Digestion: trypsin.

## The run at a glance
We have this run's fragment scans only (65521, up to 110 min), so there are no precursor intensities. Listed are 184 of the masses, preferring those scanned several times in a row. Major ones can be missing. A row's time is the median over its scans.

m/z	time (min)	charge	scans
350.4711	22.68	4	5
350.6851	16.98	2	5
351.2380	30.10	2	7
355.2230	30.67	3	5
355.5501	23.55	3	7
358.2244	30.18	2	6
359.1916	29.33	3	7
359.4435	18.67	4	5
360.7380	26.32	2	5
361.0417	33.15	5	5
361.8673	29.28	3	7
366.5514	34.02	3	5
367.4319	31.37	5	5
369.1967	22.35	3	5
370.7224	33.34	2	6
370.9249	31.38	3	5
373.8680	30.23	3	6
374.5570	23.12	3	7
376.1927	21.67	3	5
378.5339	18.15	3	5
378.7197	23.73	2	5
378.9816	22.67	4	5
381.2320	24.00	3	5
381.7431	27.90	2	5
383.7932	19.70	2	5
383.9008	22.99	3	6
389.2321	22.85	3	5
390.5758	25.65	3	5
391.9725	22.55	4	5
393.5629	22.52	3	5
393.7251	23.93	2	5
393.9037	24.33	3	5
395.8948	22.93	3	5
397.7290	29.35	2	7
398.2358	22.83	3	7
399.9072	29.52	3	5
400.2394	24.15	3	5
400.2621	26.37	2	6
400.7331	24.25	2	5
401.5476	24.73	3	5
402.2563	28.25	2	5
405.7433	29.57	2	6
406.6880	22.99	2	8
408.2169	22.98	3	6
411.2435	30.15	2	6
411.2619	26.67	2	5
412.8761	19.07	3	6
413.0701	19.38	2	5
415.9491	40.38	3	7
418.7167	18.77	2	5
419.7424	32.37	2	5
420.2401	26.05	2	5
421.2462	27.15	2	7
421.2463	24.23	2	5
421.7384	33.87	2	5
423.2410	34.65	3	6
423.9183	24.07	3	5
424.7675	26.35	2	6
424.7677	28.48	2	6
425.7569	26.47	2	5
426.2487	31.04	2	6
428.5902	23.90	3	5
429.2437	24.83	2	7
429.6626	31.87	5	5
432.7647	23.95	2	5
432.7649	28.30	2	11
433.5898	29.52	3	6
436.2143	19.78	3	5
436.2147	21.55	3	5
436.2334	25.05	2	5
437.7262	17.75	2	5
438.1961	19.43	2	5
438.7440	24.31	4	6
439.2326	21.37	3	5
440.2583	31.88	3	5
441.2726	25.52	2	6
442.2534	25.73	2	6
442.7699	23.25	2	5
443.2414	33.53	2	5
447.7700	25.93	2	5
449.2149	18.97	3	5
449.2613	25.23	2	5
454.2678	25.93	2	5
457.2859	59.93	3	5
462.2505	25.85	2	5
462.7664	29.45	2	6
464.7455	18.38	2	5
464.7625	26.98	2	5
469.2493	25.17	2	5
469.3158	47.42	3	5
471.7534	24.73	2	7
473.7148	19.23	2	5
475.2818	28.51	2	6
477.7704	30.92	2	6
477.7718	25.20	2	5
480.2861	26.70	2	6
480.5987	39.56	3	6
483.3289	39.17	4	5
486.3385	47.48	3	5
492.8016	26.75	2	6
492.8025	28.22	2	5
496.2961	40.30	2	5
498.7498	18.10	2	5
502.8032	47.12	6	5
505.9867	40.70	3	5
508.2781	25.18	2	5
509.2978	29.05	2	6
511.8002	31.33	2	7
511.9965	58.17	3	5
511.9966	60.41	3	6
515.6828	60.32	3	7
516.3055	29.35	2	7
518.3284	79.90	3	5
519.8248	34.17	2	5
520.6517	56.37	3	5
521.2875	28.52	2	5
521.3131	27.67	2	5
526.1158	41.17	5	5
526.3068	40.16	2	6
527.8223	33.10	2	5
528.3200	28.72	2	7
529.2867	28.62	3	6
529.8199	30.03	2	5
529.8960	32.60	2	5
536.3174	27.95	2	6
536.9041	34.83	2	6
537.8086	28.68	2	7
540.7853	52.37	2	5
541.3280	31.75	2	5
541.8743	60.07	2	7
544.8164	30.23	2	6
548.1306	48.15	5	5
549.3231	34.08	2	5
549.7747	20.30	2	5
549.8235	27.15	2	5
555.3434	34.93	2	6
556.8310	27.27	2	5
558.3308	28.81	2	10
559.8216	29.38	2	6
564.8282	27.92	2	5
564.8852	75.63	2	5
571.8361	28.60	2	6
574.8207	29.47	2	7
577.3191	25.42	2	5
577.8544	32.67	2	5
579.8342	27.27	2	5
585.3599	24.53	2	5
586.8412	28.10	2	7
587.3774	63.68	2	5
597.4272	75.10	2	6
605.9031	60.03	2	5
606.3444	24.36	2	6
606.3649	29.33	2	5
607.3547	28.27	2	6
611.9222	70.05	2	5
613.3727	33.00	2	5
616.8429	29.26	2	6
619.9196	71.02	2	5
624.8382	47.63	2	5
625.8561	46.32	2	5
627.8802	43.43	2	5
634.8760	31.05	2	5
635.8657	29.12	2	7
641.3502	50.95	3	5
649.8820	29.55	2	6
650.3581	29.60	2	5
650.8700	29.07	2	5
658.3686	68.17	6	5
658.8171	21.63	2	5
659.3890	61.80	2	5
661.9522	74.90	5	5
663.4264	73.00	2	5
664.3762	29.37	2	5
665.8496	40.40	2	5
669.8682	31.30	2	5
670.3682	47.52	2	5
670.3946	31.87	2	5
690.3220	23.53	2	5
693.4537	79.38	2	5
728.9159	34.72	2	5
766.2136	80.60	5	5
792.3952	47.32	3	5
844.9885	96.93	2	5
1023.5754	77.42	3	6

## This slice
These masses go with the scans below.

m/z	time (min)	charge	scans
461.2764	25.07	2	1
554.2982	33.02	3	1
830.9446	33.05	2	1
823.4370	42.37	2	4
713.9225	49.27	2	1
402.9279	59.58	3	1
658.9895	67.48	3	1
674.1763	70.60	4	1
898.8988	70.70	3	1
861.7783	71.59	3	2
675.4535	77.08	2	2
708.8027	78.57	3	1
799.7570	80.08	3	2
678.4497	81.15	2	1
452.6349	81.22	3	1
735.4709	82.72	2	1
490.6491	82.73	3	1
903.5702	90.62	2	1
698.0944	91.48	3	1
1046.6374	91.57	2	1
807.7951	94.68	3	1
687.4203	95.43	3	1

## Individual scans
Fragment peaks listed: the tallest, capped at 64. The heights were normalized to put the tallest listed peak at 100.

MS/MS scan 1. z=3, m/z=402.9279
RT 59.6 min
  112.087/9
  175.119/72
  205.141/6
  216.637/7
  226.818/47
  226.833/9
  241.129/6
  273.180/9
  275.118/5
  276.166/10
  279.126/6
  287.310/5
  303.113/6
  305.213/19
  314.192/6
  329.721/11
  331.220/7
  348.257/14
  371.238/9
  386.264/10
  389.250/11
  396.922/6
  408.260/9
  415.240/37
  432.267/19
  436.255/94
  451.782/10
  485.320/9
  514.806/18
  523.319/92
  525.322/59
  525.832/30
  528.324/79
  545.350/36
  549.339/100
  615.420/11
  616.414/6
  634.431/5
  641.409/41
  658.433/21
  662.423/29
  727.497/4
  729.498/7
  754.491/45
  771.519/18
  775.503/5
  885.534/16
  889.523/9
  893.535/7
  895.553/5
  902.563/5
Call: (tmtpro)-MLILTRR
Estimated confidence: 99%
Annotated peaks:
112.087,imm(R-NH3)
175.119,y1+
216.637,y3++
273.180,y4++
305.213,whole tag
314.192,y2-NH3+
329.721,y5++
331.220,y2+
371.238,int(LTR)
386.264,y6++
396.922,parent-H2O+++
408.260,a1+
415.240,y3-NH3+
432.267,y3+
436.255,b1+
528.324,y4-NH3+
545.350,y4+
549.339,b2+
634.431,a3+
641.409,y5-NH3+
658.433,y5+
662.423,b3+
754.491,y6-NH3+
771.519,y6+
775.503,b4+

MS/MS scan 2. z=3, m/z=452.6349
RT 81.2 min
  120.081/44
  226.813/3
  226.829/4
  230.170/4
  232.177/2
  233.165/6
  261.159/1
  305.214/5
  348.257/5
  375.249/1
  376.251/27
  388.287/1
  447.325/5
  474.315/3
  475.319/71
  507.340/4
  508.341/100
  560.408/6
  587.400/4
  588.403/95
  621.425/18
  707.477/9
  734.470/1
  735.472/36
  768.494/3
Call: (tmtpro)-AVLFLGK(tmtpro)
Estimated confidence: 95%
Annotated peaks:
120.081,imm(F)
233.165,int(LF-CO)
261.159,int(LF)
305.214,whole tag
348.257,a1+
376.251,b1+
447.325,a2+
475.319,b2+
508.341,y2+
560.408,a3+
588.403,b3+
621.425,y3+
707.477,a4+
735.472,b4+
768.494,y4+

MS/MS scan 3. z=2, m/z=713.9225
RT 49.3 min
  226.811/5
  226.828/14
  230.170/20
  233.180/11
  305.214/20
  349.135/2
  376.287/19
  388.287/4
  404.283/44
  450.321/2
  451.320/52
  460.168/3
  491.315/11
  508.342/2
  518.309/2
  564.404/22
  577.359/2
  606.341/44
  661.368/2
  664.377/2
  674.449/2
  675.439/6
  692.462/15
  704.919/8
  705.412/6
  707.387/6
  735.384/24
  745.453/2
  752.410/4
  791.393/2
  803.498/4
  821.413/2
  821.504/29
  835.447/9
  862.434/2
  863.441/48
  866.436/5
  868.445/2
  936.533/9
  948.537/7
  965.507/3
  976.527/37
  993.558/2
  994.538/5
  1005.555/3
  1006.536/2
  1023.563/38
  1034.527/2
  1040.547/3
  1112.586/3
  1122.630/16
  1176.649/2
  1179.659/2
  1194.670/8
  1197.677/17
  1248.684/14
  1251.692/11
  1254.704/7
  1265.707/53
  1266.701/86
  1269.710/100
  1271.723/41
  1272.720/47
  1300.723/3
Call: (tmtpro)-VSDEQLK(tmtpro)
Estimated confidence: 99%
Annotated peaks:
305.214,whole tag
376.287,a1+
404.283,b1+
451.320,y1+
460.168,int(SDEQ)
491.315,b2+
564.404,y2+
606.341,b3+
674.449,y3-H2O+
675.439,y3-NH3+
692.462,y3+
704.919,parent-H2O++
705.412,parent-NH3++
707.387,a4+
735.384,b4+
803.498,y4-H2O+
821.504,y4+
835.447,a5+
863.441,b5+
936.533,y5+
948.537,a6+
976.527,b6+
1005.555,y6-H2O+
1006.536,y6-NH3+
1023.563,y6+

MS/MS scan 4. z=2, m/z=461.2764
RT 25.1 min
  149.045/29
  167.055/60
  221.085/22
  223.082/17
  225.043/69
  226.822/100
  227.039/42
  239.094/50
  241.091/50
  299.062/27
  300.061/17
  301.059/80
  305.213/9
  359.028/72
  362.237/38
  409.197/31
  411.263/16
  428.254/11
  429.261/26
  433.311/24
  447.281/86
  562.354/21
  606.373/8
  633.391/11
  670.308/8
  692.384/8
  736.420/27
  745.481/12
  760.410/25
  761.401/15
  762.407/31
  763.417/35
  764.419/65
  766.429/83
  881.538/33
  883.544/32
Call: not identified

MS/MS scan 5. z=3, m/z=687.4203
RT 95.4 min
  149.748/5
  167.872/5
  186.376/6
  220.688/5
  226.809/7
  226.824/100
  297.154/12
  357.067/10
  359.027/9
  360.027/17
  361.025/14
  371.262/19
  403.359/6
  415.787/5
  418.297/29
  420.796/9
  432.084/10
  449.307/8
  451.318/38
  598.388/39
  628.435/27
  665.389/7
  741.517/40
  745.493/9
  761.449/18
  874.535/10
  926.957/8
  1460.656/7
Call: (tmtpro)-IPLLVGGTMLYFK(tmtpro)
Estimated confidence: 99%
Annotated peaks:
418.297,b1+
451.318,y1+
598.388,y2+
628.435,b3+
741.517,b4+
761.449,y3+
874.535,y4+

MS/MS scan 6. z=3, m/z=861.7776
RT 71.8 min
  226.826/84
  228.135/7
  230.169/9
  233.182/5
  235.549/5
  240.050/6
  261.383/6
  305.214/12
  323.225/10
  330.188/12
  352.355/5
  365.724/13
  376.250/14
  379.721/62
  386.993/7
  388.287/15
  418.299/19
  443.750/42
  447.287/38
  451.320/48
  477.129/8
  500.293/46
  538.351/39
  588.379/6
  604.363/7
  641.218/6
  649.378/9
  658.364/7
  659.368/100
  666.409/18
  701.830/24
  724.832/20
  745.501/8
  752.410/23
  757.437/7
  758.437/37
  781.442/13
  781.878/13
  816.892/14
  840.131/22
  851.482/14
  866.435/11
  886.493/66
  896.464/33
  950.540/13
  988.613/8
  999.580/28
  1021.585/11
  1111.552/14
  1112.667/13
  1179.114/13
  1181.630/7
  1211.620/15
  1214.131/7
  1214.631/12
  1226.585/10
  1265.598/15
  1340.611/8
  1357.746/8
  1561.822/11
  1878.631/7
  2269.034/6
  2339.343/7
Call: (tmtpro)-AAPDVQLLMNDSQN(deam)DQSK(tmtpro)
Estimated confidence: 98%
Annotated peaks:
228.135,int(VQ)
305.214,whole tag
376.250,b1+
447.287,b2+
451.320,y1+
538.351,y2+
649.378,y3-NH3+
659.368,b4+
666.409,y3+
758.437,b5+
781.442,y4+
886.493,b6+
896.464,y5+
999.580,b7+
1111.552,y7+
1112.667,b8+
1226.585,y8+
1340.611,y9+
1357.746,b10+

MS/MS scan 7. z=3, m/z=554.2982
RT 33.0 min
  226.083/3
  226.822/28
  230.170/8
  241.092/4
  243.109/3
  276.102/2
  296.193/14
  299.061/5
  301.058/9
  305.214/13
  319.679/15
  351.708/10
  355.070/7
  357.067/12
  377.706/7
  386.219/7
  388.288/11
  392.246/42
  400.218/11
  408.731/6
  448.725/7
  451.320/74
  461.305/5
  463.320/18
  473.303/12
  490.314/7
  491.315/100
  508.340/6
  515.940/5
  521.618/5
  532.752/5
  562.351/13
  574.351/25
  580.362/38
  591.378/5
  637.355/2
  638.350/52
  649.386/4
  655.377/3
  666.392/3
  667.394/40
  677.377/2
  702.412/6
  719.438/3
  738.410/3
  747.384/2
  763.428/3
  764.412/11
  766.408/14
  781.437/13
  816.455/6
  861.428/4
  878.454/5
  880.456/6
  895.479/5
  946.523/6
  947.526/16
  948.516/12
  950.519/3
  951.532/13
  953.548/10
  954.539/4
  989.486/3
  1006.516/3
Call: (tmtpro)-SVM(ox)QNNSEK(tmtpro)
Estimated confidence: 99%
Annotated peaks:
243.109,int(QN)
276.102,int(M(ox)Q)
305.214,whole tag
392.246,b1+
451.320,y1+
463.320,a2+
473.303,b2-H2O+
491.315,b2+
562.351,y2-H2O+
574.351,b3-CH4SO+
580.362,y2+
638.350,b3+
649.386,y3-H2O+
667.394,y3+
702.412,b4-CH4SO+
738.410,a4+
763.428,y4-H2O+
764.412,y4-NH3+
766.408,b4+
781.437,y4+
816.455,b5-CH4SO+
878.454,y5-NH3+
880.456,b5+
895.479,y5+
1006.516,y6-NH3+

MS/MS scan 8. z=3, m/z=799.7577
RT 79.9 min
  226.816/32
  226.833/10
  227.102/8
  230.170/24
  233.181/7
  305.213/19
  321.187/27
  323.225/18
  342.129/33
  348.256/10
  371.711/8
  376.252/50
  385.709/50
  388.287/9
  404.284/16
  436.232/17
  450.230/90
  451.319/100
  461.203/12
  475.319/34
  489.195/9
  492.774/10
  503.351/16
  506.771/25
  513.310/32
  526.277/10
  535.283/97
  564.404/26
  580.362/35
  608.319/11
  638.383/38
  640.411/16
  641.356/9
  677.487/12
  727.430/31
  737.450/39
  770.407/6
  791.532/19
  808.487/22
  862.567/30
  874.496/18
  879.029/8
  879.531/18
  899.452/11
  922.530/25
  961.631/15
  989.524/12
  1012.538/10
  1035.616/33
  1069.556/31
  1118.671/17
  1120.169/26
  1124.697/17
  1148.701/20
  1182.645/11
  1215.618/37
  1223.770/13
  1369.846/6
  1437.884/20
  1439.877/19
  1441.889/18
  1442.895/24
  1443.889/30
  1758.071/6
Call: (tmtpro)-AHQEELGIPEDFFEK(tmtpro)
Estimated confidence: 99%
Annotated peaks:
227.102,int(PE)
305.213,whole tag
321.187,b3++
342.129,int(PED)
348.256,a1+
376.252,b1+
385.709,b4++
450.230,b5++
451.319,y1+
489.195,int(PEDF)
506.771,b6++
513.310,b2+
526.277,b7-H2O++
535.283,b7++
580.362,y2+
608.319,y7++
727.430,y3+
770.407,b4+
874.496,y4+
899.452,b5+
989.524,y5+
1012.538,b6+
1069.556,b7+
1182.645,b8+
1215.618,y7+
Another precursor seems to contribute: (tmtpro)-AVYVANLIK(tmtpro) (2+, m/z 800.01): b2+ 475.319, y2+ 564.404, b3+ 638.383, y3+ 677.487, b4+ 737.450, y4+ 791.532, b5+ 808.487, y5+ 862.567, b6+ 922.530, y6+ 961.631, b7+ 1035.616, y7+ 1124.697, b8+ 1148.701, y8+ 1223.770

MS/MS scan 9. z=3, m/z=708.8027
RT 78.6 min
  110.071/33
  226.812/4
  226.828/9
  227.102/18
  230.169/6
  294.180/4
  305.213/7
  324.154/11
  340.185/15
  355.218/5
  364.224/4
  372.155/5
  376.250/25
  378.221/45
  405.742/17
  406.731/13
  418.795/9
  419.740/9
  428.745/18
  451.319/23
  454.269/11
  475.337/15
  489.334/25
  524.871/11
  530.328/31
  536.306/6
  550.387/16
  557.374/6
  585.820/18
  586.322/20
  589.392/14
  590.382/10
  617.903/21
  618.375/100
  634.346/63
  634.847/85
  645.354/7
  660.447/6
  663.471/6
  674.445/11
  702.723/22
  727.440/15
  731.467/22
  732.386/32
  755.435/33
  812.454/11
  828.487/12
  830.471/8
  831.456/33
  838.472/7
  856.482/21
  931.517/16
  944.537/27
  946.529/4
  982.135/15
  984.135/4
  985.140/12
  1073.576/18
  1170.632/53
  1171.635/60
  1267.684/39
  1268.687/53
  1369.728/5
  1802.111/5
Call: (tmtpro)-K(tmtpro)VIVEGINLVK(tmtpro)
Estimated confidence: 90%
Annotated peaks:
305.213,whole tag
418.795,b2++
451.319,y1+
475.337,b3++
524.871,b4++
550.387,y2+
589.392,b5++
617.903,b6++
663.471,y3+
674.445,b7++
731.467,b8++

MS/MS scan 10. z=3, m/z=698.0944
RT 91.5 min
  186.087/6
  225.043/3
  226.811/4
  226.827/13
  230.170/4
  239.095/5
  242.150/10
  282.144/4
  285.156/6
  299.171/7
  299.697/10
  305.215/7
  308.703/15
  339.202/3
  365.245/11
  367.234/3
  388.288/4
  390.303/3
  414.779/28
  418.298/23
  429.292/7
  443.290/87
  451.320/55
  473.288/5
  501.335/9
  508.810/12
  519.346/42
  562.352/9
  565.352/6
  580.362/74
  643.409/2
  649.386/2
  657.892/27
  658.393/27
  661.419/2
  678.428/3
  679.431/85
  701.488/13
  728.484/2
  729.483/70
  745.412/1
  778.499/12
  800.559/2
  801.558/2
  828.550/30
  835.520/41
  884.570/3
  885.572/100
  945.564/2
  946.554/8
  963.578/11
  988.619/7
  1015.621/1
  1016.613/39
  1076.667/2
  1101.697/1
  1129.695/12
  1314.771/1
Call: (tmtpro)-ITPIVGMLQGVVEK(tmtpro)
Estimated confidence: 99%
Annotated peaks:
186.087,int(QG)
242.150,int(LQ)
285.156,int(QGV)
299.171,int(LQG)
305.215,whole tag
367.234,int(PIVG)
390.303,a1+
418.298,b1+
451.320,y1+
473.288,y6-H2O++
501.335,b2-H2O+
519.346,b2+
562.352,y2-H2O+
580.362,y2+
661.419,y3-H2O+
679.431,y3+
701.488,a4+
729.483,b4+
778.499,y4+
800.559,a5+
801.558,a5+ iso1
828.550,b5+
835.520,y5+
885.572,b6+
945.564,y6-H2O+
946.554,y6-NH3+
963.578,y6+
988.619,a7+
1016.613,b7+
1076.667,y7+
1101.697,a8+
1129.695,b8+
1314.771,b10+

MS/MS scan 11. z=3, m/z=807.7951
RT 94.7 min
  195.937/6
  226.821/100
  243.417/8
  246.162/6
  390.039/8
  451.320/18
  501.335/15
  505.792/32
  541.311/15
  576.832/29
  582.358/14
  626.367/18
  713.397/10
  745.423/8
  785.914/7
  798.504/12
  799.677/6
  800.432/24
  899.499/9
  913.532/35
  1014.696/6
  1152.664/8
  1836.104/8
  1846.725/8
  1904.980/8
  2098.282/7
Call: (tmtpro)-PVPTVDPAAVASLVSMMK(tmtpro)
Estimated confidence: 99%
Annotated peaks:
451.320,y1+
501.335,b2+
541.311,y7-H2O++
582.358,y2+
713.397,y3+
798.504,b5+
800.432,y4+
899.499,y5+
913.532,b6+
1152.664,b9+

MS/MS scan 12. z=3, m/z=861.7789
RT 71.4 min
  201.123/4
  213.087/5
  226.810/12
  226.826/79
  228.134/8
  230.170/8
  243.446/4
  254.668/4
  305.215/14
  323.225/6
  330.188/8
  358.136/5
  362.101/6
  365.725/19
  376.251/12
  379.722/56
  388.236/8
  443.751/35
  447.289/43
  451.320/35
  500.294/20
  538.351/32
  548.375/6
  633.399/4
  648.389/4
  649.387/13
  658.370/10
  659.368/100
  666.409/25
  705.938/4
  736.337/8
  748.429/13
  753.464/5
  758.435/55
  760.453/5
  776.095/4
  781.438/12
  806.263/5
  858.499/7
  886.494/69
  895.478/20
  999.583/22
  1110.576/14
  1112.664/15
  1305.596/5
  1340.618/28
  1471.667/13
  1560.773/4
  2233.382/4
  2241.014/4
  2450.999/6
Same precursor as scan 6 and at about the same time. A modification may sit on another residue here, which would move the fragments between the two sites. Shared peaks include scan 6's b6+, b7+, b8+, y1+, y2+, y3+, y4+ and y9+.
Call: (tmtpro)-AAPDVQLLMN(deam)DSQNDQSK(tmtpro)
Estimated confidence: 95%
Annotated peaks:
213.087,int(PD)
228.134,int(VQ)
305.215,whole tag
358.136,int(QND)
362.101,int(MN(deam)D)
376.251,b1+
447.289,b2+
451.320,y1+
538.351,y2+
649.387,y3-NH3+
659.368,b4+
666.409,y3+
736.337,y10++
758.435,b5+
781.438,y4+
858.499,a6+
886.494,b6+
895.478,y5+
999.583,b7+
1110.576,y7+
1112.664,b8+
1340.618,y9+
1471.667,y10+
1560.773,b12+

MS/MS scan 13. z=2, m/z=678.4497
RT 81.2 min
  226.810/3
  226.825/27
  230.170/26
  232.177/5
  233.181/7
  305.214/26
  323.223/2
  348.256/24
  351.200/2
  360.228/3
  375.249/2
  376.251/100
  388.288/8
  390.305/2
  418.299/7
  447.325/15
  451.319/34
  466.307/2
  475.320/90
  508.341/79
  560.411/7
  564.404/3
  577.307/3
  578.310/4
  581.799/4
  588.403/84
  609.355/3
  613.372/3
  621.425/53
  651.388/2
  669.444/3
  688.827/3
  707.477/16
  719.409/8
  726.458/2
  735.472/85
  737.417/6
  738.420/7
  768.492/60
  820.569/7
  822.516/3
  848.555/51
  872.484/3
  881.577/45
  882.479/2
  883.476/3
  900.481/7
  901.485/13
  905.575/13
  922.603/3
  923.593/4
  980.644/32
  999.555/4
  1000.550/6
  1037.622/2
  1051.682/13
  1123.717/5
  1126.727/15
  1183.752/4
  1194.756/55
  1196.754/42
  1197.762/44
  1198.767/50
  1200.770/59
The same neutral mass as scan 2, at another charge and at about the same time. Shared peaks include that scan's b1+, b2+, b3+, b4+, y2+, y3+ and y4+.
Call: (tmtpro)-AVLFLGK(tmtpro)
Estimated confidence: 99%
Annotated peaks:
305.214,whole tag
348.256,a1+
360.228,int(VLF)
376.251,b1+
447.325,a2+
451.319,y1+
475.320,b2+
508.341,y2+
560.411,a3+
588.403,b3+
621.425,y3+
669.444,parent-H2O++
707.477,a4+
735.472,b4+
768.492,y4+
848.555,b5+
881.577,y5+
905.575,b6+
980.644,y6+

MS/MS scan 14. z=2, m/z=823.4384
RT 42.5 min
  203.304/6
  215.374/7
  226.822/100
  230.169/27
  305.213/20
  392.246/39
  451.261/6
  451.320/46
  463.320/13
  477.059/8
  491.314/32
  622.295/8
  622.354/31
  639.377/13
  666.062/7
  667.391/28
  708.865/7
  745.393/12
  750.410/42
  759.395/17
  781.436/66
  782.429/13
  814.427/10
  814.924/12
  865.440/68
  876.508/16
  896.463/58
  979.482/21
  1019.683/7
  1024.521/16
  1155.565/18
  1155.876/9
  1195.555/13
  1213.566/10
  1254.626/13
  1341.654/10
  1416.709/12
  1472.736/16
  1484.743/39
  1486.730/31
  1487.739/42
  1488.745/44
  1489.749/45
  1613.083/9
Relative to scan 7, the neutral mass is about 15.01 Da lighter. The peaks in common include scan 7's b1+, b2+, y1+, y3+ and y4+. Moved by the same mass: that scan's b5+ to 865.440.
Call: (tmtpro)-SVMQN(deam)NSEK(tmtpro)
Estimated confidence: 99%
Annotated peaks:
305.213,whole tag
392.246,b1+
451.320,y1+
463.320,a2+
491.314,b2+
622.354,b3+
667.391,y3+
750.410,b4+
781.436,y4+
814.427,parent-H2O++
814.924,parent-NH3++
865.440,b5+
896.463,y5+
979.482,b6+
1024.521,y6+
1155.565,y7+
1195.555,b8+
1254.626,y8+

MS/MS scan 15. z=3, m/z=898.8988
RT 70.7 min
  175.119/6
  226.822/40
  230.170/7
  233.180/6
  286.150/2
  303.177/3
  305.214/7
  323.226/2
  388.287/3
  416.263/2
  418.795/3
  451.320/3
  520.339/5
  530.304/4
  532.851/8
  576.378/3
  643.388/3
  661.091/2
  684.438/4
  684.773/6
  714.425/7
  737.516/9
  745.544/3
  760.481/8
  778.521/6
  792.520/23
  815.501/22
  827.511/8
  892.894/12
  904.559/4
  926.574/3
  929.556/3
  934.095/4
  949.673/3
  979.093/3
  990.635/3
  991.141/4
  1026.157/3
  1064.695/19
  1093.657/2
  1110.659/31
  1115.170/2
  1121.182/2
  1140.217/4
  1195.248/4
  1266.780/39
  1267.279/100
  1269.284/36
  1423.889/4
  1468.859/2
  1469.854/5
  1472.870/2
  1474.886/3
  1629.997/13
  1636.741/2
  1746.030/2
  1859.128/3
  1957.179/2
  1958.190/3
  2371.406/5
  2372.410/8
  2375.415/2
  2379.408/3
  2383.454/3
Call: (tmtpro)-K(tmtpro)VLDSK(tmtpro)PSVLALNIQR as its M+1 isotope
Estimated confidence: 99%
Annotated peaks:
175.119,y1+
286.150,y2-NH3+
303.177,y2+
305.214,whole tag
416.263,y3+
418.795,b2++
530.304,y4+
532.851,b4++
643.388,y5+
714.425,y6+
737.516,b1+
792.520,b6++
815.501,y12++
827.511,y7+
892.894,parent-NH3+++
926.574,y8+
929.556,y14++
934.095,b9++
949.673,b3+
979.093,y15++
990.635,b10++
991.141,b10++ iso1
1026.157,b11++
1064.695,b4+
1110.659,y10+
1629.997,y12+
1957.179,y15+
1958.190,y15+ iso1

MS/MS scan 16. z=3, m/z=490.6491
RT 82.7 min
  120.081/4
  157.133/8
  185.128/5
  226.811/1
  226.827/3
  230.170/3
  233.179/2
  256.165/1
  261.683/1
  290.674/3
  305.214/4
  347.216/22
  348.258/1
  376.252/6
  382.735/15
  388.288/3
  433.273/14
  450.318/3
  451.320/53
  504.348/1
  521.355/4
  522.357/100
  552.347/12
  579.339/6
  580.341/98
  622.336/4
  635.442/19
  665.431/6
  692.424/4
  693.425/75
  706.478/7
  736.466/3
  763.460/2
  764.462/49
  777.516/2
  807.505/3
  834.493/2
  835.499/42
Call: (tmtpro)-AGFLAAIAK(tmtpro)
Estimated confidence: 99%
Annotated peaks:
120.081,imm(F)
157.133,int(LA-CO)
185.128,int(LA)
256.165,int(LAA)
261.683,y2++
305.214,whole tag
348.258,a1+
376.252,b1+
433.273,b2+
451.320,y1+
504.348,y2-H2O+
522.357,y2+
552.347,a3+
580.341,b3+
635.442,y3+
665.431,a4+
693.425,b4+
706.478,y4+
736.466,a5+
764.462,b5+
777.516,y5+
807.505,a6+
835.499,b6+

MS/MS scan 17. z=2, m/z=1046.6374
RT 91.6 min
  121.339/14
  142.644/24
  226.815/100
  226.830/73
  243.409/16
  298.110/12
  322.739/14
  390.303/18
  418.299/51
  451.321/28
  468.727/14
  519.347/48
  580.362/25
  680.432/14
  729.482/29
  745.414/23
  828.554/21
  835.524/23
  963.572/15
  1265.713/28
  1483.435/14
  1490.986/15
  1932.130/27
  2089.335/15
The same neutral mass as scan 10, in a different charge state and at about the same time. The peaks in common include scan 10's b1+, b2+, b4+, b5+, y1+, y2+, y5+ and y6+.
Call: (tmtpro)-ITPIVGMLQGVVEK(tmtpro)
Estimated confidence: 99%
Annotated peaks:
390.303,a1+
418.299,b1+
451.321,y1+
519.347,b2+
580.362,y2+
729.482,b4+
828.554,b5+
835.524,y5+
963.572,y6+

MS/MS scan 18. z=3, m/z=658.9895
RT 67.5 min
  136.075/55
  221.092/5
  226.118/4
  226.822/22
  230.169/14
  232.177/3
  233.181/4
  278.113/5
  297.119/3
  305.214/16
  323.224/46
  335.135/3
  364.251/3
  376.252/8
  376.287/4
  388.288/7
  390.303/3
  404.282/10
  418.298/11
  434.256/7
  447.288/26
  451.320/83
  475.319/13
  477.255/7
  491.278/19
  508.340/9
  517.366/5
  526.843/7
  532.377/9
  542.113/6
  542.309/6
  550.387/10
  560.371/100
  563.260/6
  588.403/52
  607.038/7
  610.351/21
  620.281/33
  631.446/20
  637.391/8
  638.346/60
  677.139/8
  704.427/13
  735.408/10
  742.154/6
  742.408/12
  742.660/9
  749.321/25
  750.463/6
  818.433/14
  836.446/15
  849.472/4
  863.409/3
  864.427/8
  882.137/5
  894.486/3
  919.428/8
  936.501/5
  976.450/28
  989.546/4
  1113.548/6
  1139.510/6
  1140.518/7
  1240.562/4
Call: (tmtpro)-EGFPTYGGLEGGAMER
Estimated confidence: 99%
Annotated peaks:
136.075,imm(Y)
278.113,int(YGG)
305.214,whole tag
434.256,b1+
491.278,b2+
563.260,y5+
610.351,a3+
620.281,y6+
638.346,b3+
749.321,y7+
818.433,b5-H2O+
836.446,b5+
919.428,y9+
976.450,y10+
1113.548,b8+
1139.510,y11+
1140.518,y11+ iso1
1240.562,y12+

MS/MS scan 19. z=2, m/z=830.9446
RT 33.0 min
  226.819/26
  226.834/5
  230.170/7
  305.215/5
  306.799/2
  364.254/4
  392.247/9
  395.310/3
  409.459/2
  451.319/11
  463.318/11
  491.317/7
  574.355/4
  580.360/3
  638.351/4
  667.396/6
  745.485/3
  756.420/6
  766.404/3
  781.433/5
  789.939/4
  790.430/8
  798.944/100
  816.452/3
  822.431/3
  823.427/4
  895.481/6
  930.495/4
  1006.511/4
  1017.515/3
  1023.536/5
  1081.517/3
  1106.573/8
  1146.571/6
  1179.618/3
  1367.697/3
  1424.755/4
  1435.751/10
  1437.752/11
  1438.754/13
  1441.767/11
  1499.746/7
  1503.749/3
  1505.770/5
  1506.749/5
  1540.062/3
The same neutral mass as scan 7, in a different charge state and at about the same time. Recurring here: scan 7's b2+, b3+, b4+, y1+, y2+, y3+, y4+ and y5+.
Call: (tmtpro)-SVM(ox)QNNSEK(tmtpro)
Estimated confidence: 99%
Annotated peaks:
305.215,whole tag
364.254,a1+
392.247,b1+
451.319,y1+
463.318,a2+
491.317,b2+
580.360,y2+
638.351,b3+
667.396,y3+
766.404,b4+
781.433,y4+
798.944,parent-CH4SO++
816.452,b5-CH4SO+
822.431,parent-NH3++
895.481,y5+
930.495,b6-CH4SO+
1006.511,y6-NH3+
1023.536,y6+
1081.517,b7+
1106.573,y7-CH4SO+
1146.571,b8-CH4SO+

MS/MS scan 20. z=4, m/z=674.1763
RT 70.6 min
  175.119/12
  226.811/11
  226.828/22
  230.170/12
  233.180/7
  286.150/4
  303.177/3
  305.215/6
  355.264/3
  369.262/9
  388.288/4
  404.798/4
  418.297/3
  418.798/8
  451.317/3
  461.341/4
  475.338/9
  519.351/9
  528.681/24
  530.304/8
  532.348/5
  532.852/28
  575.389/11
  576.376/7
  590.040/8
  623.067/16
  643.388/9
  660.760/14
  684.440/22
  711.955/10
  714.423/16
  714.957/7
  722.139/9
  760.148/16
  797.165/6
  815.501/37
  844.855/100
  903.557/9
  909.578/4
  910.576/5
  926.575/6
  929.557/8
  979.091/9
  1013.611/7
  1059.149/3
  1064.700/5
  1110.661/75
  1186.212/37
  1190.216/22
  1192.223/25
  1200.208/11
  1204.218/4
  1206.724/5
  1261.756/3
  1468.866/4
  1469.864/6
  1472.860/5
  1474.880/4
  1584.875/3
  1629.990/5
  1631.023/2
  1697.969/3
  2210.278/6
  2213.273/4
Call: (tmtpro)-K(tmtpro)VLDSK(tmtpro)PSVLALNIQR
Estimated confidence: 99%
Annotated peaks:
175.119,y1+
286.150,y2-NH3+
303.177,y2+
305.215,whole tag
369.262,b1++
418.798,b2++
475.338,b3++
528.681,b6+++
530.304,y4+
532.852,b4++
590.040,b8+++
623.067,b9+++
643.388,y5+
660.760,b10+++
684.440,b11+++
714.423,y6+
722.139,b12+++
760.148,b13+++
815.501,y12++
926.575,y8+
929.557,y14++
979.091,y15++
1013.611,y9+
1064.700,b4+
1110.661,y10+
1629.990,y12+

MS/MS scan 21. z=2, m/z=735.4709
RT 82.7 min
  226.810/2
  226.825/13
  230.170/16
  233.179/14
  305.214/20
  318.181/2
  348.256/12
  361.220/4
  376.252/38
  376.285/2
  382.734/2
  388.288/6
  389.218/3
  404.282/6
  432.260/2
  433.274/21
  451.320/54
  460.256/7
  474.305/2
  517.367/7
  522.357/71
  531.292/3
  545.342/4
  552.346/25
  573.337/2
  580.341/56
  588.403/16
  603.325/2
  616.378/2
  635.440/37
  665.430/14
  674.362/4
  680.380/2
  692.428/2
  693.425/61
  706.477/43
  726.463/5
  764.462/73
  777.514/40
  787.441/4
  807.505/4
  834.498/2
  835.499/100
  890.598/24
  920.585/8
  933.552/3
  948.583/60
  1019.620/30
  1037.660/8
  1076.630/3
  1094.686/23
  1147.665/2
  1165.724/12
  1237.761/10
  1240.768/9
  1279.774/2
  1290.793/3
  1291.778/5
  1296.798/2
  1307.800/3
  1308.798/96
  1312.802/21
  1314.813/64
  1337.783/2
Same neutral mass as scan 16, at another charge and at about the same time. The peaks in common include scan 16's b4+, b5+, b6+, y1+, y2+, y3+, y4+ and y5+.
Call: (tmtpro)-AGFLAAIAK(tmtpro)
Estimated confidence: 99%
Annotated peaks:
305.214,whole tag
318.181,int(GFL)
348.256,a1+
376.252,b1+
389.218,int(GFLA)
433.274,b2+
451.320,y1+
522.357,y2+
552.346,a3+
580.341,b3+
635.440,y3+
665.430,a4+
693.425,b4+
706.477,y4+
726.463,parent-H2O++
764.462,b5+
777.514,y5+
807.505,a6+
835.499,b6+
890.598,y6+
920.585,a7+
948.583,b7+
1019.620,b8+
1037.660,y7+
1094.686,y8+

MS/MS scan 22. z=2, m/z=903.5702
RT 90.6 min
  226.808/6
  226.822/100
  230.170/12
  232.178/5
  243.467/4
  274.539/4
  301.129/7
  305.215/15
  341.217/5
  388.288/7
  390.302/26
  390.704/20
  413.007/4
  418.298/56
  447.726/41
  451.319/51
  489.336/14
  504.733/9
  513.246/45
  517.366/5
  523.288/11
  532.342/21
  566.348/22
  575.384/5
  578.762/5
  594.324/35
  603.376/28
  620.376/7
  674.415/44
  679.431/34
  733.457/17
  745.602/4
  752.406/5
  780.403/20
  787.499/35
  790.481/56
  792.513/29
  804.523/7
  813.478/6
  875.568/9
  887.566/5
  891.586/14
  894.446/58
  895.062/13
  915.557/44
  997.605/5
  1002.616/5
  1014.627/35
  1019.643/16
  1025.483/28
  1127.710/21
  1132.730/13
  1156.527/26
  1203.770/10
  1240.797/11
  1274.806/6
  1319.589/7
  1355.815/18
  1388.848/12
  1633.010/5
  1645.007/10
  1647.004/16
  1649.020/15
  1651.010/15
Call: (tmtpro)-INAALQVILDK(tmtpro)
Estimated confidence: 99%
Annotated peaks:
305.215,whole tag
341.217,int(LQV)
390.302,a1+
418.298,b1+
451.319,y1+
532.342,b2+
566.348,y2+
575.384,a3+
603.376,b3+
674.415,b4+
679.431,y3+
787.499,b5+
792.513,y4+
887.566,a6+
891.586,y5+
895.062,parent-NH3++
915.557,b6+
997.605,b7-NH3+
1002.616,y6-NH3+
1014.627,b7+
1019.643,y6+
1127.710,b8+
1132.730,y7+
1203.770,y8+
1240.797,b9+
1274.806,y9+
1355.815,b10+
1388.848,y10+

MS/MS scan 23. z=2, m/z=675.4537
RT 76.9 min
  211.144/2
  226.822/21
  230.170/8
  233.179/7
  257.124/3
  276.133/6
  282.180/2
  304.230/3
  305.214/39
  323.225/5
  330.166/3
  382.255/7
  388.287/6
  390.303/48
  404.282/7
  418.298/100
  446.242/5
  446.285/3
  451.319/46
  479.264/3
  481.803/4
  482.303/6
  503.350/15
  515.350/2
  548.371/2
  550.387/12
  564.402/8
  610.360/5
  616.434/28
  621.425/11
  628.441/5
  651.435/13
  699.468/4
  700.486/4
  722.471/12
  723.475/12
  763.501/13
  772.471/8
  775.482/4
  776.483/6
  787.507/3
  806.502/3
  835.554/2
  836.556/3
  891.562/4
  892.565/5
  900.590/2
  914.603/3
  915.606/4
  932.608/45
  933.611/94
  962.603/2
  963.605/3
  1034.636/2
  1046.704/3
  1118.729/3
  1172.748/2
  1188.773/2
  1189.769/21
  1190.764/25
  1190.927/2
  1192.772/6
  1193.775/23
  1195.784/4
Call: (tmtpro)-IPLASLK(tmtpro)
Estimated confidence: 99%
Annotated peaks:
282.180,int(PLA)
305.214,whole tag
390.303,a1+
418.298,b1+
451.319,y1+
515.350,b2+
564.402,y2+
651.435,y3+
699.468,b4+
722.471,y4+
835.554,y5+
914.603,y6-H2O+
932.608,y6+
Another precursor seems to contribute: (tmtpro)-VVLFQAANANAAVK(tmtpro) (3+, m/z 675.41): b2+ 503.350, y2+ 550.387, b3+ 616.434, y3+ 621.425, b4+ 763.501, y5+ 806.502, b5+ 891.562, b6+ 962.603

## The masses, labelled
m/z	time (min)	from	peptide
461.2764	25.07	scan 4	unknown
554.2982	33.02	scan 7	(tmtpro)-SVM(ox)QNNSEK(tmtpro)
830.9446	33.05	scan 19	(tmtpro)-SVM(ox)QNNSEK(tmtpro)
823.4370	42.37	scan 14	(tmtpro)-SVMQN(deam)NSEK(tmtpro)
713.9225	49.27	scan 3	(tmtpro)-VSDEQLK(tmtpro)
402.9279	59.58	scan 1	(tmtpro)-MLILTRR
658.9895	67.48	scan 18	(tmtpro)-EGFPTYGGLEGGAMER
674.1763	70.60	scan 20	(tmtpro)-K(tmtpro)VLDSK(tmtpro)PSVLALNIQR
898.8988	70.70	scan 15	(tmtpro)-K(tmtpro)VLDSK(tmtpro)PSVLALNIQR as its M+1 isotope
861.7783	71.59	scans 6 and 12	(tmtpro)-AAPDVQLLMNDSQN(deam)DQSK(tmtpro)
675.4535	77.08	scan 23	(tmtpro)-IPLASLK(tmtpro)
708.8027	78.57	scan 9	(tmtpro)-K(tmtpro)VIVEGINLVK(tmtpro)
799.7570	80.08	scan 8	(tmtpro)-AHQEELGIPEDFFEK(tmtpro)
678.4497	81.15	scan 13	(tmtpro)-AVLFLGK(tmtpro)
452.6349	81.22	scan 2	(tmtpro)-AVLFLGK(tmtpro)
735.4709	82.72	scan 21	(tmtpro)-AGFLAAIAK(tmtpro)
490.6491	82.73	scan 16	(tmtpro)-AGFLAAIAK(tmtpro)
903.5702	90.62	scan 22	(tmtpro)-INAALQVILDK(tmtpro)
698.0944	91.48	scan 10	(tmtpro)-ITPIVGMLQGVVEK(tmtpro)
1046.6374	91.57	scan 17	(tmtpro)-ITPIVGMLQGVVEK(tmtpro)
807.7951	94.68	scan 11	(tmtpro)-PVPTVDPAAVASLVSMMK(tmtpro)
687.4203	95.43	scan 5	(tmtpro)-IPLLVGGTMLYFK(tmtpro)